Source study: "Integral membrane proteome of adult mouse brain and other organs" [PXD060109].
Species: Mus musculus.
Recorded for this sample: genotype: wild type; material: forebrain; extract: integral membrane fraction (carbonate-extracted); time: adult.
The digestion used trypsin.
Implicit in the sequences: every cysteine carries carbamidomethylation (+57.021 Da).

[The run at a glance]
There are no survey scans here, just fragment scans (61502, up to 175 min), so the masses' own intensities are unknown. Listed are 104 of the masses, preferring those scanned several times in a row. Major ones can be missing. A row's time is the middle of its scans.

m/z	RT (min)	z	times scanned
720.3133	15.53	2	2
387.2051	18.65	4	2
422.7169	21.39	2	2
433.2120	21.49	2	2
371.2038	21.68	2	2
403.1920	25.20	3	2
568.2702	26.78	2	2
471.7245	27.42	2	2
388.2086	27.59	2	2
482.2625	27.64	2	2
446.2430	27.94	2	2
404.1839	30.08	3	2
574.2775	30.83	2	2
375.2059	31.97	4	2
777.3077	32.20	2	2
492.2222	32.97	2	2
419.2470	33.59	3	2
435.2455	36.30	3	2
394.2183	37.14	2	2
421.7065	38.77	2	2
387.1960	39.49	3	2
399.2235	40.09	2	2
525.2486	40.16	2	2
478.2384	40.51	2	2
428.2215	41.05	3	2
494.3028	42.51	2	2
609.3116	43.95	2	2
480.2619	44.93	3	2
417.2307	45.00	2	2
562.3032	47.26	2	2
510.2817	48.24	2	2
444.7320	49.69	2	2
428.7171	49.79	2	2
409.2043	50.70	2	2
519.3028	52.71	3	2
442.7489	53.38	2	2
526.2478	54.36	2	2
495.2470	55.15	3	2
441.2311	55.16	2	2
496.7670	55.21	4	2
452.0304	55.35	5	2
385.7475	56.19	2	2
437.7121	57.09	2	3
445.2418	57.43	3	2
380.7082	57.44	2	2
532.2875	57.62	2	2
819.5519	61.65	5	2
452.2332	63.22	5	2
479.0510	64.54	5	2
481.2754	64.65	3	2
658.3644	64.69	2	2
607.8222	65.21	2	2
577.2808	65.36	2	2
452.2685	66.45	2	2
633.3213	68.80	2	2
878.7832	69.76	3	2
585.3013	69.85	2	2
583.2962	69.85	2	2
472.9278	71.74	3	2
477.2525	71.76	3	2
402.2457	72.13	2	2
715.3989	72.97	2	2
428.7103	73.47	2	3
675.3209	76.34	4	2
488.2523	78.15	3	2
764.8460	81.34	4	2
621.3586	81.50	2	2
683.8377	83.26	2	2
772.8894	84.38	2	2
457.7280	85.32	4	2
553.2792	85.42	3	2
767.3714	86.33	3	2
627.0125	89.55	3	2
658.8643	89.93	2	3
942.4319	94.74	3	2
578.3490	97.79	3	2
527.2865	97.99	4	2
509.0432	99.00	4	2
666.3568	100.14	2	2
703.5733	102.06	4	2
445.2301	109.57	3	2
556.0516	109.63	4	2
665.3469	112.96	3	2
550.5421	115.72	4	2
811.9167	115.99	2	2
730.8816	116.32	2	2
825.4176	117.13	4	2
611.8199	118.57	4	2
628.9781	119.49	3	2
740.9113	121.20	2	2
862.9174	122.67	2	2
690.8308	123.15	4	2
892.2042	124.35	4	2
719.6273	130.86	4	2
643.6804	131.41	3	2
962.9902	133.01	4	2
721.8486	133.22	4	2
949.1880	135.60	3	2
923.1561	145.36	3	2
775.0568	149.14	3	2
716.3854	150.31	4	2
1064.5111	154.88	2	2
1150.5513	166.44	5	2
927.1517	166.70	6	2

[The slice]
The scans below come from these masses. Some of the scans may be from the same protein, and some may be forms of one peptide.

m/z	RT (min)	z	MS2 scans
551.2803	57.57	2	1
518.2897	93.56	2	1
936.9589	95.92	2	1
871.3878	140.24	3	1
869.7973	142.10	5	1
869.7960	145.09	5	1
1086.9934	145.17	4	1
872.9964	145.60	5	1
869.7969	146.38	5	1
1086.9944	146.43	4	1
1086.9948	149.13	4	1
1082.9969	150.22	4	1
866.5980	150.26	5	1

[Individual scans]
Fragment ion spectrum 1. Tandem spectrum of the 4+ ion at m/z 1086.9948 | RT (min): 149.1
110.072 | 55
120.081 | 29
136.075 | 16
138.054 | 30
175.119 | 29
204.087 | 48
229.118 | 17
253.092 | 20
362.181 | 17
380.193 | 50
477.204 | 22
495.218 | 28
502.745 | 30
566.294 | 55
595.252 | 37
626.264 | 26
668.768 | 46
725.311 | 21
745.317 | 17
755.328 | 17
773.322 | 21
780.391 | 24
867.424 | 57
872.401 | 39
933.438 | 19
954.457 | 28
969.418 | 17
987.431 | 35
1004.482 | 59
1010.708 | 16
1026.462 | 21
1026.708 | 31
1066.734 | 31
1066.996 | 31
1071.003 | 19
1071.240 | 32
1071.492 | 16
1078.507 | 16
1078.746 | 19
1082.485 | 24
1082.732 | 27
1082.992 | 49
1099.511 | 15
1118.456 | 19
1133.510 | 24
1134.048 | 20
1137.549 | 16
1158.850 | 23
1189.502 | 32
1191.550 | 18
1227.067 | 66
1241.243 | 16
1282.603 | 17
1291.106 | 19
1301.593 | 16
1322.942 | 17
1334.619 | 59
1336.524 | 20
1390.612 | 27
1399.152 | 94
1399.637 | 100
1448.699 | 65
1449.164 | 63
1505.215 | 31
Candidates, best first:
1. ELHDMFVDMAM(ox)LVESQGEMIDRIEYNVEHSVDYVER	98%
Peaks accounted for:
110.072 | 55 (immonium H)
120.081 | 29 (immonium F)
136.075 | 16 (immonium Y)
138.054 | 30 (n/a)
175.119 | 29 (y1)
204.087 | 48 (n/a)
229.118 | 17 (internal VE)
253.092 | 20 (internal HD)
362.181 | 17 (b3-H2O)
380.193 | 50 (b3)
477.204 | 22 (b4-H2O)
495.218 | 28 (b4)
502.745 | 30 (y8^2)
566.294 | 55 (y4)
595.252 | 37 (b10^2)
626.264 | 26 (b5)
668.768 | 46 (b11^2)
725.311 | 21 (b12^2)
745.317 | 17 (n/a)
755.328 | 17 (b6-H2O)
773.322 | 21 (b6)
780.391 | 24 (y6)
867.424 | 57 (y7)
872.401 | 39 (b7)
933.438 | 19 (n/a)
954.457 | 28 (y15^2)
969.418 | 17 (b8-H2O)
987.431 | 35 (b8)
1004.482 | 59 (y8)
1010.708 | 16 (n/a)
1026.462 | 21 (y34^4)
1026.708 | 31 (y34^4 isotope)
1066.734 | 31 (n/a)
1066.996 | 31 (n/a)
1071.003 | 19 (n/a)
1071.240 | 32 (n/a)
1071.492 | 16 (b27^3)
1078.507 | 16 (n/a)
1078.746 | 19 (n/a)
1082.485 | 24 (precursor-H2O^4)
1082.732 | 27 (precursor-NH3^4)
1082.992 | 49 (precursor-NH3^4 isotope)
1099.511 | 15 (n/a)
1118.456 | 19 (b9)
1133.510 | 24 (y9)
1134.048 | 20 (y18^2)
1137.549 | 16 (n/a)
1158.850 | 23 (n/a)
1189.502 | 32 (b10)
1191.550 | 18 (y30^3)
1227.067 | 66 (y20^2)
1241.243 | 16 (n/a)
1282.603 | 17 (y21-NH3^2)
1291.106 | 19 (y21^2)
1301.593 | 16 (n/a)
1322.942 | 17 (n/a)
1334.619 | 59 (y22^2)
1336.524 | 20 (b11)
1390.612 | 27 (y23-NH3^2)
1399.152 | 94 (y23^2)
1399.637 | 100 (n/a)
1448.699 | 65 (y24^2)
1449.164 | 63 (n/a)
1505.215 | 31 (y25^2)

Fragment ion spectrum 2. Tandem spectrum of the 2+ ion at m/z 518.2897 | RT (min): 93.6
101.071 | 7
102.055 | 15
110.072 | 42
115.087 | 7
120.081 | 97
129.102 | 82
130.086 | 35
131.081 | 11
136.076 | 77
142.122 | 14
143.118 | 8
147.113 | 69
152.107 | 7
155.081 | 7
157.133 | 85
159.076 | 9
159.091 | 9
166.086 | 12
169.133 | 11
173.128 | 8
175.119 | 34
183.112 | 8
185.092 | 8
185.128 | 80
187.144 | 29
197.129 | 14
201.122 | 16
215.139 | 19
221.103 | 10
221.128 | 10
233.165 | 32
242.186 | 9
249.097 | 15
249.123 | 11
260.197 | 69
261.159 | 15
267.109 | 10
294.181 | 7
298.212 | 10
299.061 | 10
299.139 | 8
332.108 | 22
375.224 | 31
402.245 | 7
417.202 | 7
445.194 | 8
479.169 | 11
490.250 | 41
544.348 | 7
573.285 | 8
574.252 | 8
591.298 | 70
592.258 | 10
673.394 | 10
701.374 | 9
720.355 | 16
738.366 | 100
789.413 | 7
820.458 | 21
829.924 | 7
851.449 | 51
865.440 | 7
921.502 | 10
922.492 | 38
Candidates, best first:
1. LAIFTDDIK	99%
Peaks accounted for:
101.071 | 7 (n/a)
102.055 | 15 (n/a)
110.072 | 42 (n/a)
115.087 | 7 (n/a)
120.081 | 97 (immonium F)
129.102 | 82 (y1-H2O)
130.086 | 35 (y1-NH3)
131.081 | 11 (n/a)
136.076 | 77 (n/a)
142.122 | 14 (n/a)
143.118 | 8 (n/a)
147.113 | 69 (y1)
152.107 | 7 (n/a)
155.081 | 7 (n/a)
157.133 | 85 (a2)
159.076 | 9 (n/a)
159.091 | 9 (n/a)
166.086 | 12 (n/a)
169.133 | 11 (n/a)
173.128 | 8 (n/a)
175.119 | 34 (n/a)
183.112 | 8 (n/a)
185.092 | 8 (n/a)
185.128 | 80 (b2)
187.144 | 29 (n/a)
197.129 | 14 (n/a)
201.122 | 16 (n/a)
215.139 | 19 (n/a)
221.103 | 10 (n/a)
221.128 | 10 (internal FT-CO)
233.165 | 32 (internal IF-CO)
242.186 | 9 (y2-H2O)
249.097 | 15 (n/a)
249.123 | 11 (internal FT)
260.197 | 69 (y2)
261.159 | 15 (internal IF)
267.109 | 10 (n/a)
294.181 | 7 (n/a)
298.212 | 10 (b3)
299.061 | 10 (n/a)
299.139 | 8 (n/a)
332.108 | 22 (internal TDD)
375.224 | 31 (y3)
402.245 | 7 (n/a)
417.202 | 7 (n/a)
445.194 | 8 (internal TDDI)
479.169 | 11 (n/a)
490.250 | 41 (y4)
544.348 | 7 (n/a)
573.285 | 8 (y5-H2O)
574.252 | 8 (n/a)
591.298 | 70 (y5)
592.258 | 10 (n/a)
673.394 | 10 (n/a)
701.374 | 9 (n/a)
720.355 | 16 (y6-H2O)
738.366 | 100 (y6)
789.413 | 7 (n/a)
820.458 | 21 (n/a)
829.924 | 7 (n/a)
851.449 | 51 (y7)
865.440 | 7 (n/a)
921.502 | 10 (n/a)
922.492 | 38 (y8)

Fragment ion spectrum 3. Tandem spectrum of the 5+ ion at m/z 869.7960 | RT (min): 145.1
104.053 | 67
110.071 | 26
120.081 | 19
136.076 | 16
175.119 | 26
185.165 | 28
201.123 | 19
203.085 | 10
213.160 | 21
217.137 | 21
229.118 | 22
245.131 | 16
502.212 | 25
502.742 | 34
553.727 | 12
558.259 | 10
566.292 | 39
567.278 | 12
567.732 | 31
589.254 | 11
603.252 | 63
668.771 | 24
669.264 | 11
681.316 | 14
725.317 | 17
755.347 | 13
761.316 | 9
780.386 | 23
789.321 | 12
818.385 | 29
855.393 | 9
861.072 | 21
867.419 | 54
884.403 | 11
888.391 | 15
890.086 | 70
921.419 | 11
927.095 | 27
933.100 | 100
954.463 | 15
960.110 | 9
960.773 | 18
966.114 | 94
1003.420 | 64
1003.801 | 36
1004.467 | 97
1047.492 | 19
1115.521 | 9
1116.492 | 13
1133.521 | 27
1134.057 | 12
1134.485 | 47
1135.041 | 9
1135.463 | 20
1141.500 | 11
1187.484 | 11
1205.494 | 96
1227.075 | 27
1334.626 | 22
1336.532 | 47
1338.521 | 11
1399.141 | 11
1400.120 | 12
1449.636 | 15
Same neutral mass as scan 1, at another charge, but 4 min earlier. A modification may sit on another residue here, which would move the fragments between the two sites. Shared peaks include scan 1's y7, y8, y8^2, y9, y15^2, y20^2, y22^2 and y23^2.
Candidates, best first:
1. ELHDM(ox)FVDMAMLVESQGEMIDRIEYNVEHSVDYVER	99%
Peaks accounted for:
104.053 | 67 (immonium M)
110.071 | 26 (immonium H)
120.081 | 19 (immonium F)
136.076 | 16 (immonium Y)
175.119 | 26 (y1)
185.165 | 28 (internal LV-CO)
201.123 | 19 (internal VE-CO)
203.085 | 10 (internal MA)
213.160 | 21 (internal LV)
217.137 | 21 (internal ML-CO)
229.118 | 22 (internal VE)
245.131 | 16 (internal ML)
502.212 | 25 (b8^2)
502.742 | 34 (y8^2)
553.727 | 12 (n/a)
558.259 | 10 (y9-H2O^2)
566.292 | 39 (y4)
567.278 | 12 (n/a)
567.732 | 31 (b9^2)
589.254 | 11 (n/a)
603.252 | 63 (b10^2)
668.771 | 24 (b11^2)
669.264 | 11 (n/a)
681.316 | 14 (y5)
725.317 | 17 (b12^2)
755.347 | 13 (y12^2)
761.316 | 9 (n/a)
780.386 | 23 (y6)
789.321 | 12 (b6)
818.385 | 29 (y20^3)
855.393 | 9 (n/a)
861.072 | 21 (y21^3)
867.419 | 54 (y7)
884.403 | 11 (n/a)
888.391 | 15 (b7)
890.086 | 70 (y22^3)
921.419 | 11 (n/a)
927.095 | 27 (n/a)
933.100 | 100 (y23^3)
954.463 | 15 (y15^2)
960.110 | 9 (n/a)
960.773 | 18 (n/a)
966.114 | 94 (y24^3)
1003.420 | 64 (b8)
1003.801 | 36 (y25^3)
1004.467 | 97 (y8)
1047.492 | 19 (y26^3)
1115.521 | 9 (y9-H2O)
1116.492 | 13 (y9-NH3)
1133.521 | 27 (y9)
1134.057 | 12 (n/a)
1134.485 | 47 (n/a)
1135.041 | 9 (n/a)
1135.463 | 20 (n/a)
1141.500 | 11 (b10-CH4SO)
1187.484 | 11 (b10-H2O)
1205.494 | 96 (b10)
1227.075 | 27 (y20^2)
1334.626 | 22 (y22^2)
1336.532 | 47 (b11)
1338.521 | 11 (n/a)
1399.141 | 11 (y23^2)
1400.120 | 12 (n/a)
1449.636 | 15 (b12)

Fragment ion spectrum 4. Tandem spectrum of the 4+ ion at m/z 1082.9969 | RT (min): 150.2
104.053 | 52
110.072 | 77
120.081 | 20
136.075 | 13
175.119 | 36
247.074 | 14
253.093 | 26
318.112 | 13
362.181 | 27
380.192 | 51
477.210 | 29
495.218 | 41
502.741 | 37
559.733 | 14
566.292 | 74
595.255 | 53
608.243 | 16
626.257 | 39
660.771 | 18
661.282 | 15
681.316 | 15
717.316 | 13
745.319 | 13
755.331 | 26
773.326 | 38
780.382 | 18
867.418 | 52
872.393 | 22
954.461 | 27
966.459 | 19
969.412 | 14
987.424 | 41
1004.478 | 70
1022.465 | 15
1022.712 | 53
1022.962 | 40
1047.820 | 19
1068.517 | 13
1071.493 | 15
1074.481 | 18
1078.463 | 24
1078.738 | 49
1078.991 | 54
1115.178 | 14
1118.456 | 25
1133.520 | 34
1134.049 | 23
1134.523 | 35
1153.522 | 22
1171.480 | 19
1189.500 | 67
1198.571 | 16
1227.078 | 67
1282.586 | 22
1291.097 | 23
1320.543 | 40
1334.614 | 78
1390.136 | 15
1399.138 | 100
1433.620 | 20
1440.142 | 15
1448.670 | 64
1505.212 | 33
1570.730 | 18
Against scan 3, the neutral mass is about 15.99 Da lighter. Recurring here: scan 3's y7, y8, y8^2, y9, y15^2, y20^2, y22^2 and y23^2. Shifted by that mass, divided by the ion's charge: scan 3's b6 to 773.33, b7 to 872.39, b8 to 987.42, b9^2 to 559.73, b10 to 1189.50.
Candidates, best first:
1. ELHDMFVDMAMLVESQGEMIDRIEYNVEHSVDYVER	99%
Peaks accounted for:
104.053 | 52 (immonium M)
110.072 | 77 (immonium H)
120.081 | 20 (immonium F)
136.075 | 13 (immonium Y)
175.119 | 36 (y1)
247.074 | 14 (internal DM)
253.093 | 26 (internal HD)
318.112 | 13 (internal DMA)
362.181 | 27 (b3-H2O)
380.192 | 51 (b3)
477.210 | 29 (b4-H2O)
495.218 | 41 (b4)
502.741 | 37 (y8^2)
559.733 | 14 (b9^2)
566.292 | 74 (y4)
595.255 | 53 (b10^2)
608.243 | 16 (b5-H2O)
626.257 | 39 (b5)
660.771 | 18 (b11^2)
661.282 | 15 (n/a)
681.316 | 15 (y5)
717.316 | 13 (b12^2)
745.319 | 13 (n/a)
755.331 | 26 (n/a)
773.326 | 38 (b6)
780.382 | 18 (y6)
867.418 | 52 (y7)
872.393 | 22 (b7)
954.461 | 27 (y15^2)
966.459 | 19 (n/a)
969.412 | 14 (b8-H2O)
987.424 | 41 (b8)
1004.478 | 70 (y8)
1022.465 | 15 (y34^4)
1022.712 | 53 (y34^4 isotope)
1022.962 | 40 (y34^4 2nd isotope)
1047.820 | 19 (n/a)
1068.517 | 13 (y17^2)
1071.493 | 15 (n/a)
1074.481 | 18 (n/a)
1078.463 | 24 (n/a)
1078.738 | 49 (precursor-NH3^4)
1078.991 | 54 (precursor-NH3^4 isotope)
1115.178 | 14 (n/a)
1118.456 | 25 (b9)
1133.520 | 34 (y9)
1134.049 | 23 (y18^2)
1134.523 | 35 (y9 isotope)
1153.522 | 22 (n/a)
1171.480 | 19 (b10-H2O)
1189.500 | 67 (b10)
1198.571 | 16 (y19^2)
1227.078 | 67 (y20^2)
1282.586 | 22 (y21-NH3^2)
1291.097 | 23 (y21^2)
1320.543 | 40 (b11)
1334.614 | 78 (y22^2)
1390.136 | 15 (y23-H2O^2)
1399.138 | 100 (y23^2)
1433.620 | 20 (b12)
1440.142 | 15 (n/a)
1448.670 | 64 (y24^2)
1505.212 | 33 (y25^2)
1570.730 | 18 (y26^2)

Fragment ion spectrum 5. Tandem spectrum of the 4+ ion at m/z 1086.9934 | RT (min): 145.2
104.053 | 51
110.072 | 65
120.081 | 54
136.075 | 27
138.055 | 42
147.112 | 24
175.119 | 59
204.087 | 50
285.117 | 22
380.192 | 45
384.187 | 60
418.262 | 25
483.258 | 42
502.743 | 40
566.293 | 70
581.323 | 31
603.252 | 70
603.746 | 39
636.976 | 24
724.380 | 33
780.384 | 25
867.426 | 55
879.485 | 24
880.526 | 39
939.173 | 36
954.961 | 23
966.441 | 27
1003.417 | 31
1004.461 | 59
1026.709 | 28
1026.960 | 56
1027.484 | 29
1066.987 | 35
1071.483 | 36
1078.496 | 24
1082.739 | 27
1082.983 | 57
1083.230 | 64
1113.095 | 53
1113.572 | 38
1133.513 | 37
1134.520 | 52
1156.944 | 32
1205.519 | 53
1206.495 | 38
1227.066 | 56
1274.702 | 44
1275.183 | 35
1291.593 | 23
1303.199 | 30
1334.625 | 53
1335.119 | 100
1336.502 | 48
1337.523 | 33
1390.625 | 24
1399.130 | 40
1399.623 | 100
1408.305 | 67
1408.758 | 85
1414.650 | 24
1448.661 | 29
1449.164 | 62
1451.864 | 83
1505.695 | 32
Same neutral mass as scan 3, at another charge and at about the same time. Recurring here: scan 3's y6, y7, y8, y8^2, y9, y20^2, y22^2 and y23^2.
Candidates, best first:
1. ELHDM(ox)FVDMAMLVESQGEMIDRIEYNVEHSVDYVER	85%
Peaks accounted for:
104.053 | 51 (immonium M)
110.072 | 65 (immonium H)
120.081 | 54 (immonium F)
136.075 | 27 (immonium Y)
138.055 | 42 (n/a)
147.112 | 24 (n/a)
175.119 | 59 (y1)
204.087 | 50 (n/a)
285.117 | 22 (n/a)
380.192 | 45 (b3)
384.187 | 60 (n/a)
418.262 | 25 (n/a)
483.258 | 42 (n/a)
502.743 | 40 (y8^2)
566.293 | 70 (y4)
581.323 | 31 (n/a)
603.252 | 70 (b10^2)
603.746 | 39 (n/a)
636.976 | 24 (n/a)
724.380 | 33 (n/a)
780.384 | 25 (y6)
867.426 | 55 (y7)
879.485 | 24 (n/a)
880.526 | 39 (n/a)
939.173 | 36 (n/a)
954.961 | 23 (n/a)
966.441 | 27 (n/a)
1003.417 | 31 (b8)
1004.461 | 59 (y8)
1026.709 | 28 (n/a)
1026.960 | 56 (n/a)
1027.484 | 29 (n/a)
1066.987 | 35 (n/a)
1071.483 | 36 (b27^3)
1078.496 | 24 (n/a)
1082.739 | 27 (precursor-NH3^4)
1082.983 | 57 (precursor-NH3^4 isotope)
1083.230 | 64 (precursor-NH3^4 2nd isotope)
1113.095 | 53 (n/a)
1113.572 | 38 (n/a)
1133.513 | 37 (y9)
1134.520 | 52 (n/a)
1156.944 | 32 (n/a)
1205.519 | 53 (b10)
1206.495 | 38 (n/a)
1227.066 | 56 (y20^2)
1274.702 | 44 (n/a)
1275.183 | 35 (n/a)
1291.593 | 23 (n/a)
1303.199 | 30 (n/a)
1334.625 | 53 (y22^2)
1335.119 | 100 (y22^2 isotope)
1336.502 | 48 (n/a)
1337.523 | 33 (n/a)
1390.625 | 24 (y23-NH3^2)
1399.130 | 40 (y23^2)
1399.623 | 100 (y23^2 isotope)
1408.305 | 67 (n/a)
1408.758 | 85 (n/a)
1414.650 | 24 (n/a)
1448.661 | 29 (y24^2)
1449.164 | 62 (y24^2 isotope)
1451.864 | 83 (n/a)
1505.695 | 32 (n/a)

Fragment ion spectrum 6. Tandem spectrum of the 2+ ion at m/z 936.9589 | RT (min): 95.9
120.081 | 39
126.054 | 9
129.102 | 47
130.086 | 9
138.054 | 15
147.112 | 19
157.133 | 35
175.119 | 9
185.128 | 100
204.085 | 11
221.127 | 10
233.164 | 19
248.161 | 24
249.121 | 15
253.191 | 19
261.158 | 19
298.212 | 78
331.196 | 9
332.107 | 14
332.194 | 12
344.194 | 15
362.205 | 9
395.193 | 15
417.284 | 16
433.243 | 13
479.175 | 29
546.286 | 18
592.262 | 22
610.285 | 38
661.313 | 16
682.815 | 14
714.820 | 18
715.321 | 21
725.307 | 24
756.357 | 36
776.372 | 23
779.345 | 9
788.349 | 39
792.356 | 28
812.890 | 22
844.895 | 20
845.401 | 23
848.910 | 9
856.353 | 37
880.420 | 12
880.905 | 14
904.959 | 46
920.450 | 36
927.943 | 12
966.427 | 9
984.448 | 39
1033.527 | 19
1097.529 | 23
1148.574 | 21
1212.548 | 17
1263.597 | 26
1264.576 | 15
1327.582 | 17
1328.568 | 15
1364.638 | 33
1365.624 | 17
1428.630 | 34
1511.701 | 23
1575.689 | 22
Relative to scan 2, this peptide measures about 837.34 Da heavier. The peaks in common include that scan's b2, b3 and y1. Moved by the same mass: scan 2's y2 to 1097.53 (y9 here), y3 to 1212.55 (y10 here), y4 to 1327.58 (y11 here), y5 to 1428.63 (y12 here), y6 to 1575.69 (y13 here).
Candidates, best first:
1. LAIFTDDIKMDSQM(ox)TK	99%
Peaks accounted for:
120.081 | 39 (immonium F)
126.054 | 9 (n/a)
129.102 | 47 (y1-H2O)
130.086 | 9 (y1-NH3)
138.054 | 15 (n/a)
147.112 | 19 (y1)
157.133 | 35 (a2)
175.119 | 9 (n/a)
185.128 | 100 (b2)
204.085 | 11 (n/a)
221.127 | 10 (internal FT-CO)
233.164 | 19 (internal IF-CO)
248.161 | 24 (y2)
249.121 | 15 (internal FT)
253.191 | 19 (n/a)
261.158 | 19 (internal IF)
298.212 | 78 (b3)
331.196 | 9 (y3-CH4SO)
332.107 | 14 (internal TDD)
332.194 | 12 (internal AIF)
344.194 | 15 (internal IFT-H2O)
362.205 | 9 (internal IFT)
395.193 | 15 (y3)
417.284 | 16 (n/a)
433.243 | 13 (internal AIFT)
479.175 | 29 (internal FTDD)
546.286 | 18 (y5-CH4SO)
592.262 | 22 (n/a)
610.285 | 38 (y5)
661.313 | 16 (y6-CH4SO)
682.815 | 14 (y12-CH4SO^2)
714.820 | 18 (y12^2)
715.321 | 21 (y12^2 isotope)
725.307 | 24 (y6)
756.357 | 36 (y13-CH4SO^2)
776.372 | 23 (b7)
779.345 | 9 (y13-H2O^2)
788.349 | 39 (y13^2)
792.356 | 28 (y7-CH4SO)
812.890 | 22 (n/a)
844.895 | 20 (y14^2)
845.401 | 23 (y14^2 isotope)
848.910 | 9 (n/a)
856.353 | 37 (y7)
880.420 | 12 (y15^2)
880.905 | 14 (n/a)
904.959 | 46 (precursor-CH4SO^2)
920.450 | 36 (y8-CH4SO)
927.943 | 12 (precursor-H2O^2)
966.427 | 9 (y8-H2O)
984.448 | 39 (y8)
1033.527 | 19 (y9-CH4SO)
1097.529 | 23 (y9)
1148.574 | 21 (n/a)
1212.548 | 17 (y10)
1263.597 | 26 (n/a)
1264.576 | 15 (n/a)
1327.582 | 17 (y11)
1328.568 | 15 (n/a)
1364.638 | 33 (y12-CH4SO)
1365.624 | 17 (n/a)
1428.630 | 34 (y12)
1511.701 | 23 (y13-CH4SO)
1575.689 | 22 (y13)

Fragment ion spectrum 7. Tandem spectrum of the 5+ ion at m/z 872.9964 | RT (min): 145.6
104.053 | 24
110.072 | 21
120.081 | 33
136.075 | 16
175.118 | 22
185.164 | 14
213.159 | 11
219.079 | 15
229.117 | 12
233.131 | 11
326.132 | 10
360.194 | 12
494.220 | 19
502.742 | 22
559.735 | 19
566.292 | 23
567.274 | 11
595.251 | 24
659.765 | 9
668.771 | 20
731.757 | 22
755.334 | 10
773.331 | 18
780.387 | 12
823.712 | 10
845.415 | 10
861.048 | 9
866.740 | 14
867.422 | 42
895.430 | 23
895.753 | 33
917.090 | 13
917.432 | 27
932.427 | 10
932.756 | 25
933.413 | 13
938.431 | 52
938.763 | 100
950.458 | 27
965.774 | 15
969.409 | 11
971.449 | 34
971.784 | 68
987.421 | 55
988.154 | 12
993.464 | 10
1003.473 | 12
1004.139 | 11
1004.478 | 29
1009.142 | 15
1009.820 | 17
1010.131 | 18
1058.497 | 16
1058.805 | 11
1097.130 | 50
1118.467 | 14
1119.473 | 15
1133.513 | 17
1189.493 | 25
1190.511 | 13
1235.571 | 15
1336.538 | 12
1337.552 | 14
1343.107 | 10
Against scan 1, the neutral mass is about 16.00 Da heavier. Shared peaks include that scan's b11^2, y1, y4, y6, y7, y8, y8^2 and y9.
Candidates, best first:
1. ELHDMFVDMAM(ox)LVESQGEM(ox)IDRIEYNVEHSVDYVER	90%
Peaks accounted for:
104.053 | 24 (immonium M)
110.072 | 21 (immonium H)
120.081 | 33 (immonium F)
136.075 | 16 (immonium Y)
175.118 | 22 (y1)
185.164 | 14 (internal LV-CO)
213.159 | 11 (internal LV)
219.079 | 15 (internal AM(ox))
229.117 | 12 (internal VE)
233.131 | 11 (n/a)
326.132 | 10 (n/a)
360.194 | 12 (internal M(ox)LV)
494.220 | 19 (b8^2)
502.742 | 22 (y8^2)
559.735 | 19 (b9^2)
566.292 | 23 (y4)
567.274 | 11 (y9^2)
595.251 | 24 (b10^2)
659.765 | 9 (b11-H2O^2)
668.771 | 20 (b11^2)
731.757 | 22 (n/a)
755.334 | 10 (n/a)
773.331 | 18 (b6)
780.387 | 12 (y6)
823.712 | 10 (y20^3)
845.415 | 10 (n/a)
861.048 | 9 (n/a)
866.740 | 14 (n/a)
867.422 | 42 (y7)
895.430 | 23 (n/a)
895.753 | 33 (n/a)
917.090 | 13 (n/a)
917.432 | 27 (n/a)
932.427 | 10 (n/a)
932.756 | 25 (n/a)
933.413 | 13 (n/a)
938.431 | 52 (y23^3)
938.763 | 100 (y23^3 isotope)
950.458 | 27 (n/a)
965.774 | 15 (n/a)
969.409 | 11 (b8-H2O)
971.449 | 34 (y24^3)
971.784 | 68 (y24^3 isotope)
987.421 | 55 (b8)
988.154 | 12 (n/a)
993.464 | 10 (n/a)
1003.473 | 12 (y16-NH3^2)
1004.139 | 11 (n/a)
1004.478 | 29 (y8)
1009.142 | 15 (y25^3)
1009.820 | 17 (n/a)
1010.131 | 18 (n/a)
1058.497 | 16 (n/a)
1058.805 | 11 (n/a)
1097.130 | 50 (n/a)
1118.467 | 14 (b9)
1119.473 | 15 (b9 isotope)
1133.513 | 17 (y9)
1189.493 | 25 (b10)
1190.511 | 13 (n/a)
1235.571 | 15 (n/a)
1336.538 | 12 (b11)
1337.552 | 14 (b11 isotope)
1343.107 | 10 (n/a)

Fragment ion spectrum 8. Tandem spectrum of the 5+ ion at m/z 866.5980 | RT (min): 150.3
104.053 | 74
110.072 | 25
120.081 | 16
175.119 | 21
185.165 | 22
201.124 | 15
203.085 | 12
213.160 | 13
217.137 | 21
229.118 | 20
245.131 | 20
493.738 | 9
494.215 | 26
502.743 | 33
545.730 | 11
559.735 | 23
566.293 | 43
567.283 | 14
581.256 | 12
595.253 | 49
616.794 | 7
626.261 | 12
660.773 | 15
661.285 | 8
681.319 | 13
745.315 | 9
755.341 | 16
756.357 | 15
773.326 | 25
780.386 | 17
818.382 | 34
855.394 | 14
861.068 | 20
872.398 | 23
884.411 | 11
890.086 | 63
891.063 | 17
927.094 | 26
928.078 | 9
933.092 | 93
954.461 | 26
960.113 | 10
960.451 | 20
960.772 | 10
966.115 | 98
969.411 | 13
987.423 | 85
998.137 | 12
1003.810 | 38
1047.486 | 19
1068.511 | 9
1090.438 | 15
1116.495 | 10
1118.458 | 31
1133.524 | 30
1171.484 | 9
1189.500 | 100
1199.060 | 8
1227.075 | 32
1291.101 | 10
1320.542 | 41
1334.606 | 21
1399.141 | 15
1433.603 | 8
Same neutral mass as scan 4, at another charge and at about the same time. Recurring here: scan 4's y8^2, y9, y15^2, y17^2, y20^2, y21^2, y22^2 and y23^2.
Candidates, best first:
1. ELHDMFVDMAMLVESQGEMIDRIEYNVEHSVDYVER	99%
Peaks accounted for:
104.053 | 74 (immonium M)
110.072 | 25 (immonium H)
120.081 | 16 (immonium F)
175.119 | 21 (y1)
185.165 | 22 (internal LV-CO)
201.124 | 15 (internal VE-CO)
203.085 | 12 (internal MA)
213.160 | 13 (internal LV)
217.137 | 21 (internal ML-CO)
229.118 | 20 (internal VE)
245.131 | 20 (internal ML)
493.738 | 9 (y8-H2O^2)
494.215 | 26 (b8^2)
502.743 | 33 (y8^2)
545.730 | 11 (n/a)
559.735 | 23 (b9^2)
566.293 | 43 (y4)
567.283 | 14 (n/a)
581.256 | 12 (n/a)
595.253 | 49 (b10^2)
616.794 | 7 (y10^2)
626.261 | 12 (b5)
660.773 | 15 (b11^2)
661.285 | 8 (n/a)
681.319 | 13 (y5)
745.315 | 9 (n/a)
755.341 | 16 (y12^2)
756.357 | 15 (y18^3)
773.326 | 25 (b6)
780.386 | 17 (y6)
818.382 | 34 (y20^3)
855.394 | 14 (n/a)
861.068 | 20 (y21^3)
872.398 | 23 (b7)
884.411 | 11 (n/a)
890.086 | 63 (y22^3)
891.063 | 17 (n/a)
927.094 | 26 (n/a)
928.078 | 9 (n/a)
933.092 | 93 (y23^3)
954.461 | 26 (y15^2)
960.113 | 10 (n/a)
960.451 | 20 (n/a)
960.772 | 10 (n/a)
966.115 | 98 (y24^3)
969.411 | 13 (b8-H2O)
987.423 | 85 (b8)
998.137 | 12 (n/a)
1003.810 | 38 (y25^3)
1047.486 | 19 (y26^3)
1068.511 | 9 (y17^2)
1090.438 | 15 (n/a)
1116.495 | 10 (y9-NH3)
1118.458 | 31 (b9)
1133.524 | 30 (y9)
1171.484 | 9 (b10-H2O)
1189.500 | 100 (b10)
1199.060 | 8 (n/a)
1227.075 | 32 (y20^2)
1291.101 | 10 (y21^2)
1320.542 | 41 (b11)
1334.606 | 21 (y22^2)
1399.141 | 15 (y23^2)
1433.603 | 8 (n/a)

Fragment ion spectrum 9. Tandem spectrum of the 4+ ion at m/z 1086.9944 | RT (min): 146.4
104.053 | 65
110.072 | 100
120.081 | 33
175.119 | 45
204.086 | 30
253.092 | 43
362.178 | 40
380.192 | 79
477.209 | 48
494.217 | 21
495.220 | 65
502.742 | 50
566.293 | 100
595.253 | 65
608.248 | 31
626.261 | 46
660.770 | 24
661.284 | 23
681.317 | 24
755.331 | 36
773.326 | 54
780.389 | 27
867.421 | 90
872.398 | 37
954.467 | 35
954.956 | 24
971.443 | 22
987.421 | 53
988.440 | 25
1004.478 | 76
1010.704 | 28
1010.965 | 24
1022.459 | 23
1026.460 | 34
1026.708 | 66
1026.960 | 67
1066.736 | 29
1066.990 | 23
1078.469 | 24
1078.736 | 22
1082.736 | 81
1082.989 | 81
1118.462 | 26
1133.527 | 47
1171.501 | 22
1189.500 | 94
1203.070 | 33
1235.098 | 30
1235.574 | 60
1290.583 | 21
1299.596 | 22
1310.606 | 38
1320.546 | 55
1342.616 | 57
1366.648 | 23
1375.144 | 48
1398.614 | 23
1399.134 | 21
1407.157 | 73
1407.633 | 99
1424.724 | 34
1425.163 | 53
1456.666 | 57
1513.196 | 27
The same precursor as scan 1, but 3 min earlier. A modification may sit on another residue here, which would move the fragments between the two sites. The peaks in common include that scan's y4, y6, y7, y8, y8^2, y9, y15^2 and y34^4.
Candidates, best first:
1. ELHDMFVDMAMLVESQGEM(ox)IDRIEYNVEHSVDYVER	99%
Peaks accounted for:
104.053 | 65 (immonium M)
110.072 | 100 (immonium H)
120.081 | 33 (immonium F)
175.119 | 45 (y1)
204.086 | 30 (n/a)
253.092 | 43 (internal HD)
362.178 | 40 (b3-H2O)
380.192 | 79 (b3)
477.209 | 48 (b4-H2O)
494.217 | 21 (b8^2)
495.220 | 65 (b4)
502.742 | 50 (y8^2)
566.293 | 100 (y4)
595.253 | 65 (b10^2)
608.248 | 31 (b5-H2O)
626.261 | 46 (b5)
660.770 | 24 (b11^2)
661.284 | 23 (n/a)
681.317 | 24 (y5)
755.331 | 36 (n/a)
773.326 | 54 (b6)
780.389 | 27 (y6)
867.421 | 90 (y7)
872.398 | 37 (b7)
954.467 | 35 (y15^2)
954.956 | 24 (n/a)
971.443 | 22 (y24^3)
987.421 | 53 (b8)
988.440 | 25 (n/a)
1004.478 | 76 (y8)
1010.704 | 28 (n/a)
1010.965 | 24 (n/a)
1022.459 | 23 (n/a)
1026.460 | 34 (y34^4)
1026.708 | 66 (y34^4 isotope)
1026.960 | 67 (y34^4 2nd isotope)
1066.736 | 29 (n/a)
1066.990 | 23 (n/a)
1078.469 | 24 (n/a)
1078.736 | 22 (n/a)
1082.736 | 81 (precursor-NH3^4)
1082.989 | 81 (precursor-NH3^4 isotope)
1118.462 | 26 (b9)
1133.527 | 47 (y9)
1171.501 | 22 (b10-H2O)
1189.500 | 94 (b10)
1203.070 | 33 (n/a)
1235.098 | 30 (n/a)
1235.574 | 60 (n/a)
1290.583 | 21 (y21-NH3^2)
1299.596 | 22 (n/a)
1310.606 | 38 (n/a)
1320.546 | 55 (b11)
1342.616 | 57 (y22^2)
1366.648 | 23 (n/a)
1375.144 | 48 (n/a)
1398.614 | 23 (y23-NH3^2)
1399.134 | 21 (n/a)
1407.157 | 73 (n/a)
1407.633 | 99 (n/a)
1424.724 | 34 (n/a)
1425.163 | 53 (n/a)
1456.666 | 57 (y24^2)
1513.196 | 27 (y25^2)

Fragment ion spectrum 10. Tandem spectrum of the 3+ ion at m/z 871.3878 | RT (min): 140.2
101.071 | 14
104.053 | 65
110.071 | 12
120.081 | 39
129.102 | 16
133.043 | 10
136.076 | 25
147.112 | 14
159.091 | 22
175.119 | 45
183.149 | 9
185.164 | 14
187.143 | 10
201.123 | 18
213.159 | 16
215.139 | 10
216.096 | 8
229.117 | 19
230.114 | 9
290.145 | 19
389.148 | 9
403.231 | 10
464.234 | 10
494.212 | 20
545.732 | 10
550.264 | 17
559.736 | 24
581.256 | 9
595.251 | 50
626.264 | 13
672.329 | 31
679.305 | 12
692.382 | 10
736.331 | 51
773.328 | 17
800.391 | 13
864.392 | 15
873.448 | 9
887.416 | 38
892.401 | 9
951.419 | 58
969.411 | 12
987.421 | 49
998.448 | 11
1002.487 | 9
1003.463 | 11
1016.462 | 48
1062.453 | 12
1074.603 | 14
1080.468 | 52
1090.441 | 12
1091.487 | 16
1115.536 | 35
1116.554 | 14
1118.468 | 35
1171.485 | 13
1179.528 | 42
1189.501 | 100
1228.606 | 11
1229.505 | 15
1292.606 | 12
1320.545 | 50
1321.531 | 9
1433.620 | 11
Compared with scan 9, this peptide measures about 1732.81 Da lighter. Shared peaks include scan 9's b6, b8, b8^2, b9, b10, b10^2, b11 and y1.
Candidates, best first:
1. ELHDMFVDMAMLVESQGEM(ox)IDR	99%
Peaks accounted for:
101.071 | 14 (immonium Q)
104.053 | 65 (immonium M)
110.071 | 12 (immonium H)
120.081 | 39 (immonium F)
129.102 | 16 (n/a)
133.043 | 10 (n/a)
136.076 | 25 (n/a)
147.112 | 14 (n/a)
159.091 | 22 (n/a)
175.119 | 45 (y1)
183.149 | 9 (n/a)
185.164 | 14 (internal LV-CO)
187.143 | 10 (n/a)
201.123 | 18 (internal VE-CO)
213.159 | 16 (internal LV)
215.139 | 10 (a2)
216.096 | 8 (internal SQ)
229.117 | 19 (internal VE)
230.114 | 9 (n/a)
290.145 | 19 (y2)
389.148 | 9 (n/a)
403.231 | 10 (y3)
464.234 | 10 (n/a)
494.212 | 20 (b8^2)
545.732 | 10 (n/a)
550.264 | 17 (y4)
559.736 | 24 (b9^2)
581.256 | 9 (y10-H2O^2)
595.251 | 50 (b10^2)
626.264 | 13 (b5)
672.329 | 31 (y6-CH4SO)
679.305 | 12 (y5)
692.382 | 10 (n/a)
736.331 | 51 (y6)
773.328 | 17 (b6)
800.391 | 13 (y7-CH4SO)
864.392 | 15 (y7)
873.448 | 9 (n/a)
887.416 | 38 (y8-CH4SO)
892.401 | 9 (n/a)
951.419 | 58 (y8)
969.411 | 12 (b8-H2O)
987.421 | 49 (b8)
998.448 | 11 (n/a)
1002.487 | 9 (n/a)
1003.463 | 11 (n/a)
1016.462 | 48 (y9-CH4SO)
1062.453 | 12 (y9-H2O)
1074.603 | 14 (n/a)
1080.468 | 52 (y9)
1090.441 | 12 (n/a)
1091.487 | 16 (n/a)
1115.536 | 35 (y10-CH4SO)
1116.554 | 14 (n/a)
1118.468 | 35 (b9)
1171.485 | 13 (b10-H2O)
1179.528 | 42 (y10)
1189.501 | 100 (b10)
1228.606 | 11 (n/a)
1229.505 | 15 (n/a)
1292.606 | 12 (y11)
1320.545 | 50 (b11)
1321.531 | 9 (n/a)
1433.620 | 11 (b12)

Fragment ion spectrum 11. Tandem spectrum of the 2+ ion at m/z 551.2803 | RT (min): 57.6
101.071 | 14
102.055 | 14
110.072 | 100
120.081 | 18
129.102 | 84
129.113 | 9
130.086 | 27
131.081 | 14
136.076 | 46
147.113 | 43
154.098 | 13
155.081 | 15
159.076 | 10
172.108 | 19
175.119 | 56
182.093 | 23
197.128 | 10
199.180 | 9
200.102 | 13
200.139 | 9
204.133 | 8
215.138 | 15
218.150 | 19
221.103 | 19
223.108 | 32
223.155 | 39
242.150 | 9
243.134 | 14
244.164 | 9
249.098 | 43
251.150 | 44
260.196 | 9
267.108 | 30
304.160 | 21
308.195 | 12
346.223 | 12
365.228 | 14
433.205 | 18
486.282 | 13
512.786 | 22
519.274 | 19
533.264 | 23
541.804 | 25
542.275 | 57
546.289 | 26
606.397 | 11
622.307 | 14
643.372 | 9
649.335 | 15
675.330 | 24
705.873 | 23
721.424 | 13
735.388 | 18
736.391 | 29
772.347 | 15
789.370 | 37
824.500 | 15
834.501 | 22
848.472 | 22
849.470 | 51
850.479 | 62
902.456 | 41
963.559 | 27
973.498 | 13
Candidates, best first:
1. QALNEIET(fo)R	90%
Peaks accounted for:
101.071 | 14 (a1)
102.055 | 14 (immonium E)
110.072 | 100 (n/a)
120.081 | 18 (n/a)
129.102 | 84 (n/a)
129.113 | 9 (immonium R)
130.086 | 27 (n/a)
131.081 | 14 (n/a)
136.076 | 46 (n/a)
147.113 | 43 (n/a)
154.098 | 13 (n/a)
155.081 | 15 (n/a)
159.076 | 10 (n/a)
172.108 | 19 (a2)
175.119 | 56 (y1)
182.093 | 23 (b2-H2O)
197.128 | 10 (n/a)
199.180 | 9 (n/a)
200.102 | 13 (b2)
200.139 | 9 (n/a)
204.133 | 8 (n/a)
215.138 | 15 (n/a)
218.150 | 19 (n/a)
221.103 | 19 (n/a)
223.108 | 32 (n/a)
223.155 | 39 (n/a)
242.150 | 9 (n/a)
243.134 | 14 (n/a)
244.164 | 9 (n/a)
249.098 | 43 (n/a)
251.150 | 44 (n/a)
260.196 | 9 (n/a)
267.108 | 30 (n/a)
304.160 | 21 (y2)
308.195 | 12 (n/a)
346.223 | 12 (n/a)
365.228 | 14 (n/a)
433.205 | 18 (y3)
486.282 | 13 (n/a)
512.786 | 22 (n/a)
519.274 | 19 (n/a)
533.264 | 23 (n/a)
541.804 | 25 (n/a)
542.275 | 57 (precursor-H2O^2)
546.289 | 26 (y4)
606.397 | 11 (n/a)
622.307 | 14 (n/a)
643.372 | 9 (n/a)
649.335 | 15 (n/a)
675.330 | 24 (y5)
705.873 | 23 (n/a)
721.424 | 13 (n/a)
735.388 | 18 (n/a)
736.391 | 29 (n/a)
772.347 | 15 (y6-NH3)
789.370 | 37 (y6)
824.500 | 15 (n/a)
834.501 | 22 (n/a)
848.472 | 22 (n/a)
849.470 | 51 (n/a)
850.479 | 62 (n/a)
902.456 | 41 (y7)
963.559 | 27 (n/a)
973.498 | 13 (y8)

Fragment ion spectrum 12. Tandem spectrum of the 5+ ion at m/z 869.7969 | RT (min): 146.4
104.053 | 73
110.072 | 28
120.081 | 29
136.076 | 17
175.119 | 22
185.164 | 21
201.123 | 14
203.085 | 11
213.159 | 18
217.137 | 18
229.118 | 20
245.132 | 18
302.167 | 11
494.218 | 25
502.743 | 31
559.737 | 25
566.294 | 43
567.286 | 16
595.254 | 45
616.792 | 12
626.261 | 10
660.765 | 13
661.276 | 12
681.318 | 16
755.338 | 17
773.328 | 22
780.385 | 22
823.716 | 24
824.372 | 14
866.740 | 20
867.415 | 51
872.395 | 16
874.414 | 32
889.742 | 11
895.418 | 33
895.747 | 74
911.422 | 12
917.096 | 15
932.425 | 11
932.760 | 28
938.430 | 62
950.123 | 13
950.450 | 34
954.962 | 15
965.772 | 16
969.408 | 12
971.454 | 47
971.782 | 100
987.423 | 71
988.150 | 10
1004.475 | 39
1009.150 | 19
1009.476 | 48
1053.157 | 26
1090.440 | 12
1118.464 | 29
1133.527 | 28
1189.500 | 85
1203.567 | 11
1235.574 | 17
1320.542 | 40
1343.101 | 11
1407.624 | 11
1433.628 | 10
The same neutral mass as scan 9, at another charge and at about the same time. The peaks in common include scan 9's y4, y5, y6, y7, y8, y8^2, y9 and y24^3.
Candidates, best first:
1. ELHDMFVDMAMLVESQGEM(ox)IDRIEYNVEHSVDYVER	98%
Peaks accounted for:
104.053 | 73 (immonium M)
110.072 | 28 (immonium H)
120.081 | 29 (immonium F)
136.076 | 17 (immonium Y)
175.119 | 22 (y1)
185.164 | 21 (internal LV-CO)
201.123 | 14 (internal VE-CO)
203.085 | 11 (internal MA)
213.159 | 18 (internal LV)
217.137 | 18 (internal ML-CO)
229.118 | 20 (internal VE)
245.132 | 18 (internal ML)
302.167 | 11 (n/a)
494.218 | 25 (b8^2)
502.743 | 31 (y8^2)
559.737 | 25 (b9^2)
566.294 | 43 (y4)
567.286 | 16 (n/a)
595.254 | 45 (b10^2)
616.792 | 12 (y10^2)
626.261 | 10 (b5)
660.765 | 13 (b11^2)
661.276 | 12 (n/a)
681.318 | 16 (y5)
755.338 | 17 (y12^2)
773.328 | 22 (b6)
780.385 | 22 (y6)
823.716 | 24 (y20^3)
824.372 | 14 (n/a)
866.740 | 20 (n/a)
867.415 | 51 (y7)
872.395 | 16 (b7)
874.414 | 32 (n/a)
889.742 | 11 (n/a)
895.418 | 33 (y22^3)
895.747 | 74 (y22^3 isotope)
911.422 | 12 (n/a)
917.096 | 15 (n/a)
932.425 | 11 (n/a)
932.760 | 28 (n/a)
938.430 | 62 (y23^3)
950.123 | 13 (n/a)
950.450 | 34 (n/a)
954.962 | 15 (n/a)
965.772 | 16 (n/a)
969.408 | 12 (b8-H2O)
971.454 | 47 (y24^3)
971.782 | 100 (y24^3 isotope)
987.423 | 71 (b8)
988.150 | 10 (n/a)
1004.475 | 39 (y8)
1009.150 | 19 (y25^3)
1009.476 | 48 (y25^3 isotope)
1053.157 | 26 (n/a)
1090.440 | 12 (n/a)
1118.464 | 29 (b9)
1133.527 | 28 (y9)
1189.500 | 85 (b10)
1203.567 | 11 (n/a)
1235.574 | 17 (n/a)
1320.542 | 40 (b11)
1343.101 | 11 (n/a)
1407.624 | 11 (n/a)
1433.628 | 10 (b12)

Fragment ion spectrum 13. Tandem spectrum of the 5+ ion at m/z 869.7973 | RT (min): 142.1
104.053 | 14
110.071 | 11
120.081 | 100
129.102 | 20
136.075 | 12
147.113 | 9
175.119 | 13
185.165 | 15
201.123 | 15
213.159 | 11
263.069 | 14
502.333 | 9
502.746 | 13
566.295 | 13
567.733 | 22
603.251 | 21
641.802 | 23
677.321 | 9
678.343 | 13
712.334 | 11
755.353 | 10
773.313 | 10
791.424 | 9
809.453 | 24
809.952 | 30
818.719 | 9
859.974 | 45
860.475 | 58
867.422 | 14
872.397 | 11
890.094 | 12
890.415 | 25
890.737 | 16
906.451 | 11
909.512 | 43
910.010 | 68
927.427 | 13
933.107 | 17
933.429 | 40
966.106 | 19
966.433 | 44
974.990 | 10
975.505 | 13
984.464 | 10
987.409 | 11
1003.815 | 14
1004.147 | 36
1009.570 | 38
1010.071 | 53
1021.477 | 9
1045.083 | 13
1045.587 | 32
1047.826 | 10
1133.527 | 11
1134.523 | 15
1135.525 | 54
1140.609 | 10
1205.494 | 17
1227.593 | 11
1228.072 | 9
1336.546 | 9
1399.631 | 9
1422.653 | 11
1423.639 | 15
Same neutral mass as scan 1, at another charge, but 7 min earlier. A modification may sit on another residue here, which would move the fragments between the two sites. The peaks in common include scan 1's b7, b8, b11, y1, y4, y7, y8^2 and y9.
Candidates, best first:
1. ELHDMFVDM(ox)AMLVESQGEMIDRIEYNVEHSVDYVER	85%
Peaks accounted for:
104.053 | 14 (immonium M)
110.071 | 11 (immonium H)
120.081 | 100 (immonium F)
129.102 | 20 (n/a)
136.075 | 12 (immonium Y)
147.113 | 9 (n/a)
175.119 | 13 (y1)
185.165 | 15 (n/a)
201.123 | 15 (n/a)
213.159 | 11 (n/a)
263.069 | 14 (n/a)
502.333 | 9 (n/a)
502.746 | 13 (y8^2)
566.295 | 13 (y4)
567.733 | 22 (b9^2)
603.251 | 21 (b10^2)
641.802 | 23 (n/a)
677.321 | 9 (n/a)
678.343 | 13 (n/a)
712.334 | 11 (n/a)
755.353 | 10 (y12^2)
773.313 | 10 (n/a)
791.424 | 9 (n/a)
809.453 | 24 (n/a)
809.952 | 30 (n/a)
818.719 | 9 (n/a)
859.974 | 45 (n/a)
860.475 | 58 (n/a)
867.422 | 14 (y7)
872.397 | 11 (b7)
890.094 | 12 (y22^3)
890.415 | 25 (n/a)
890.737 | 16 (n/a)
906.451 | 11 (n/a)
909.512 | 43 (n/a)
910.010 | 68 (n/a)
927.427 | 13 (n/a)
933.107 | 17 (y23^3)
933.429 | 40 (n/a)
966.106 | 19 (y24^3)
966.433 | 44 (b17-H2O^2)
974.990 | 10 (n/a)
975.505 | 13 (n/a)
984.464 | 10 (n/a)
987.409 | 11 (b8)
1003.815 | 14 (y25^3)
1004.147 | 36 (y25^3 isotope)
1009.570 | 38 (n/a)
1010.071 | 53 (n/a)
1021.477 | 9 (n/a)
1045.083 | 13 (n/a)
1045.587 | 32 (n/a)
1047.826 | 10 (n/a)
1133.527 | 11 (y9)
1134.523 | 15 (y9 isotope)
1135.525 | 54 (n/a)
1140.609 | 10 (n/a)
1205.494 | 17 (b10)
1227.593 | 11 (n/a)
1228.072 | 9 (n/a)
1336.546 | 9 (b11)
1399.631 | 9 (n/a)
1422.653 | 11 (n/a)
1423.639 | 15 (n/a)

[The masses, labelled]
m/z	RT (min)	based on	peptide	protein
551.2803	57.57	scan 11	QALNEIET(fo)R	Stx1b
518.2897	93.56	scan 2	LAIFTDDIK	Stx1b
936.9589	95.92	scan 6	LAIFTDDIKMDSQM(ox)TK	Stx1b
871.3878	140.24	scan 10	ELHDMFVDMAMLVESQGEM(ox)IDR	Stx1b
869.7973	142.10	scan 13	ELHDMFVDM(ox)AMLVESQGEMIDRIEYNVEHSVDYVER	Stx1b
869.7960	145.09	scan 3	ELHDM(ox)FVDMAMLVESQGEMIDRIEYNVEHSVDYVER	Stx1b
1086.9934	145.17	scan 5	ELHDM(ox)FVDMAMLVESQGEMIDRIEYNVEHSVDYVER	Stx1b
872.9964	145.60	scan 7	ELHDMFVDMAM(ox)LVESQGEM(ox)IDRIEYNVEHSVDYVER	Stx1b
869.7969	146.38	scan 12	ELHDMFVDMAMLVESQGEM(ox)IDRIEYNVEHSVDYVER	Stx1b
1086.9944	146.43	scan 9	ELHDMFVDMAMLVESQGEM(ox)IDRIEYNVEHSVDYVER	Stx1b
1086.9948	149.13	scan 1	ELHDMFVDMAM(ox)LVESQGEMIDRIEYNVEHSVDYVER	Stx1b
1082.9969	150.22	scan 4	ELHDMFVDMAMLVESQGEMIDRIEYNVEHSVDYVER	Stx1b
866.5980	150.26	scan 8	ELHDMFVDMAMLVESQGEMIDRIEYNVEHSVDYVER	Stx1b

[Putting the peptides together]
- Scans 1, 2, 3, 4, 5, 6, 7, 8, 9, 10, 11, 12 and 13: 5 peptides of Syntaxin-1B (Stx1b, P61264). These scans cover residues 173-197 and 210-245 of its 288 residues.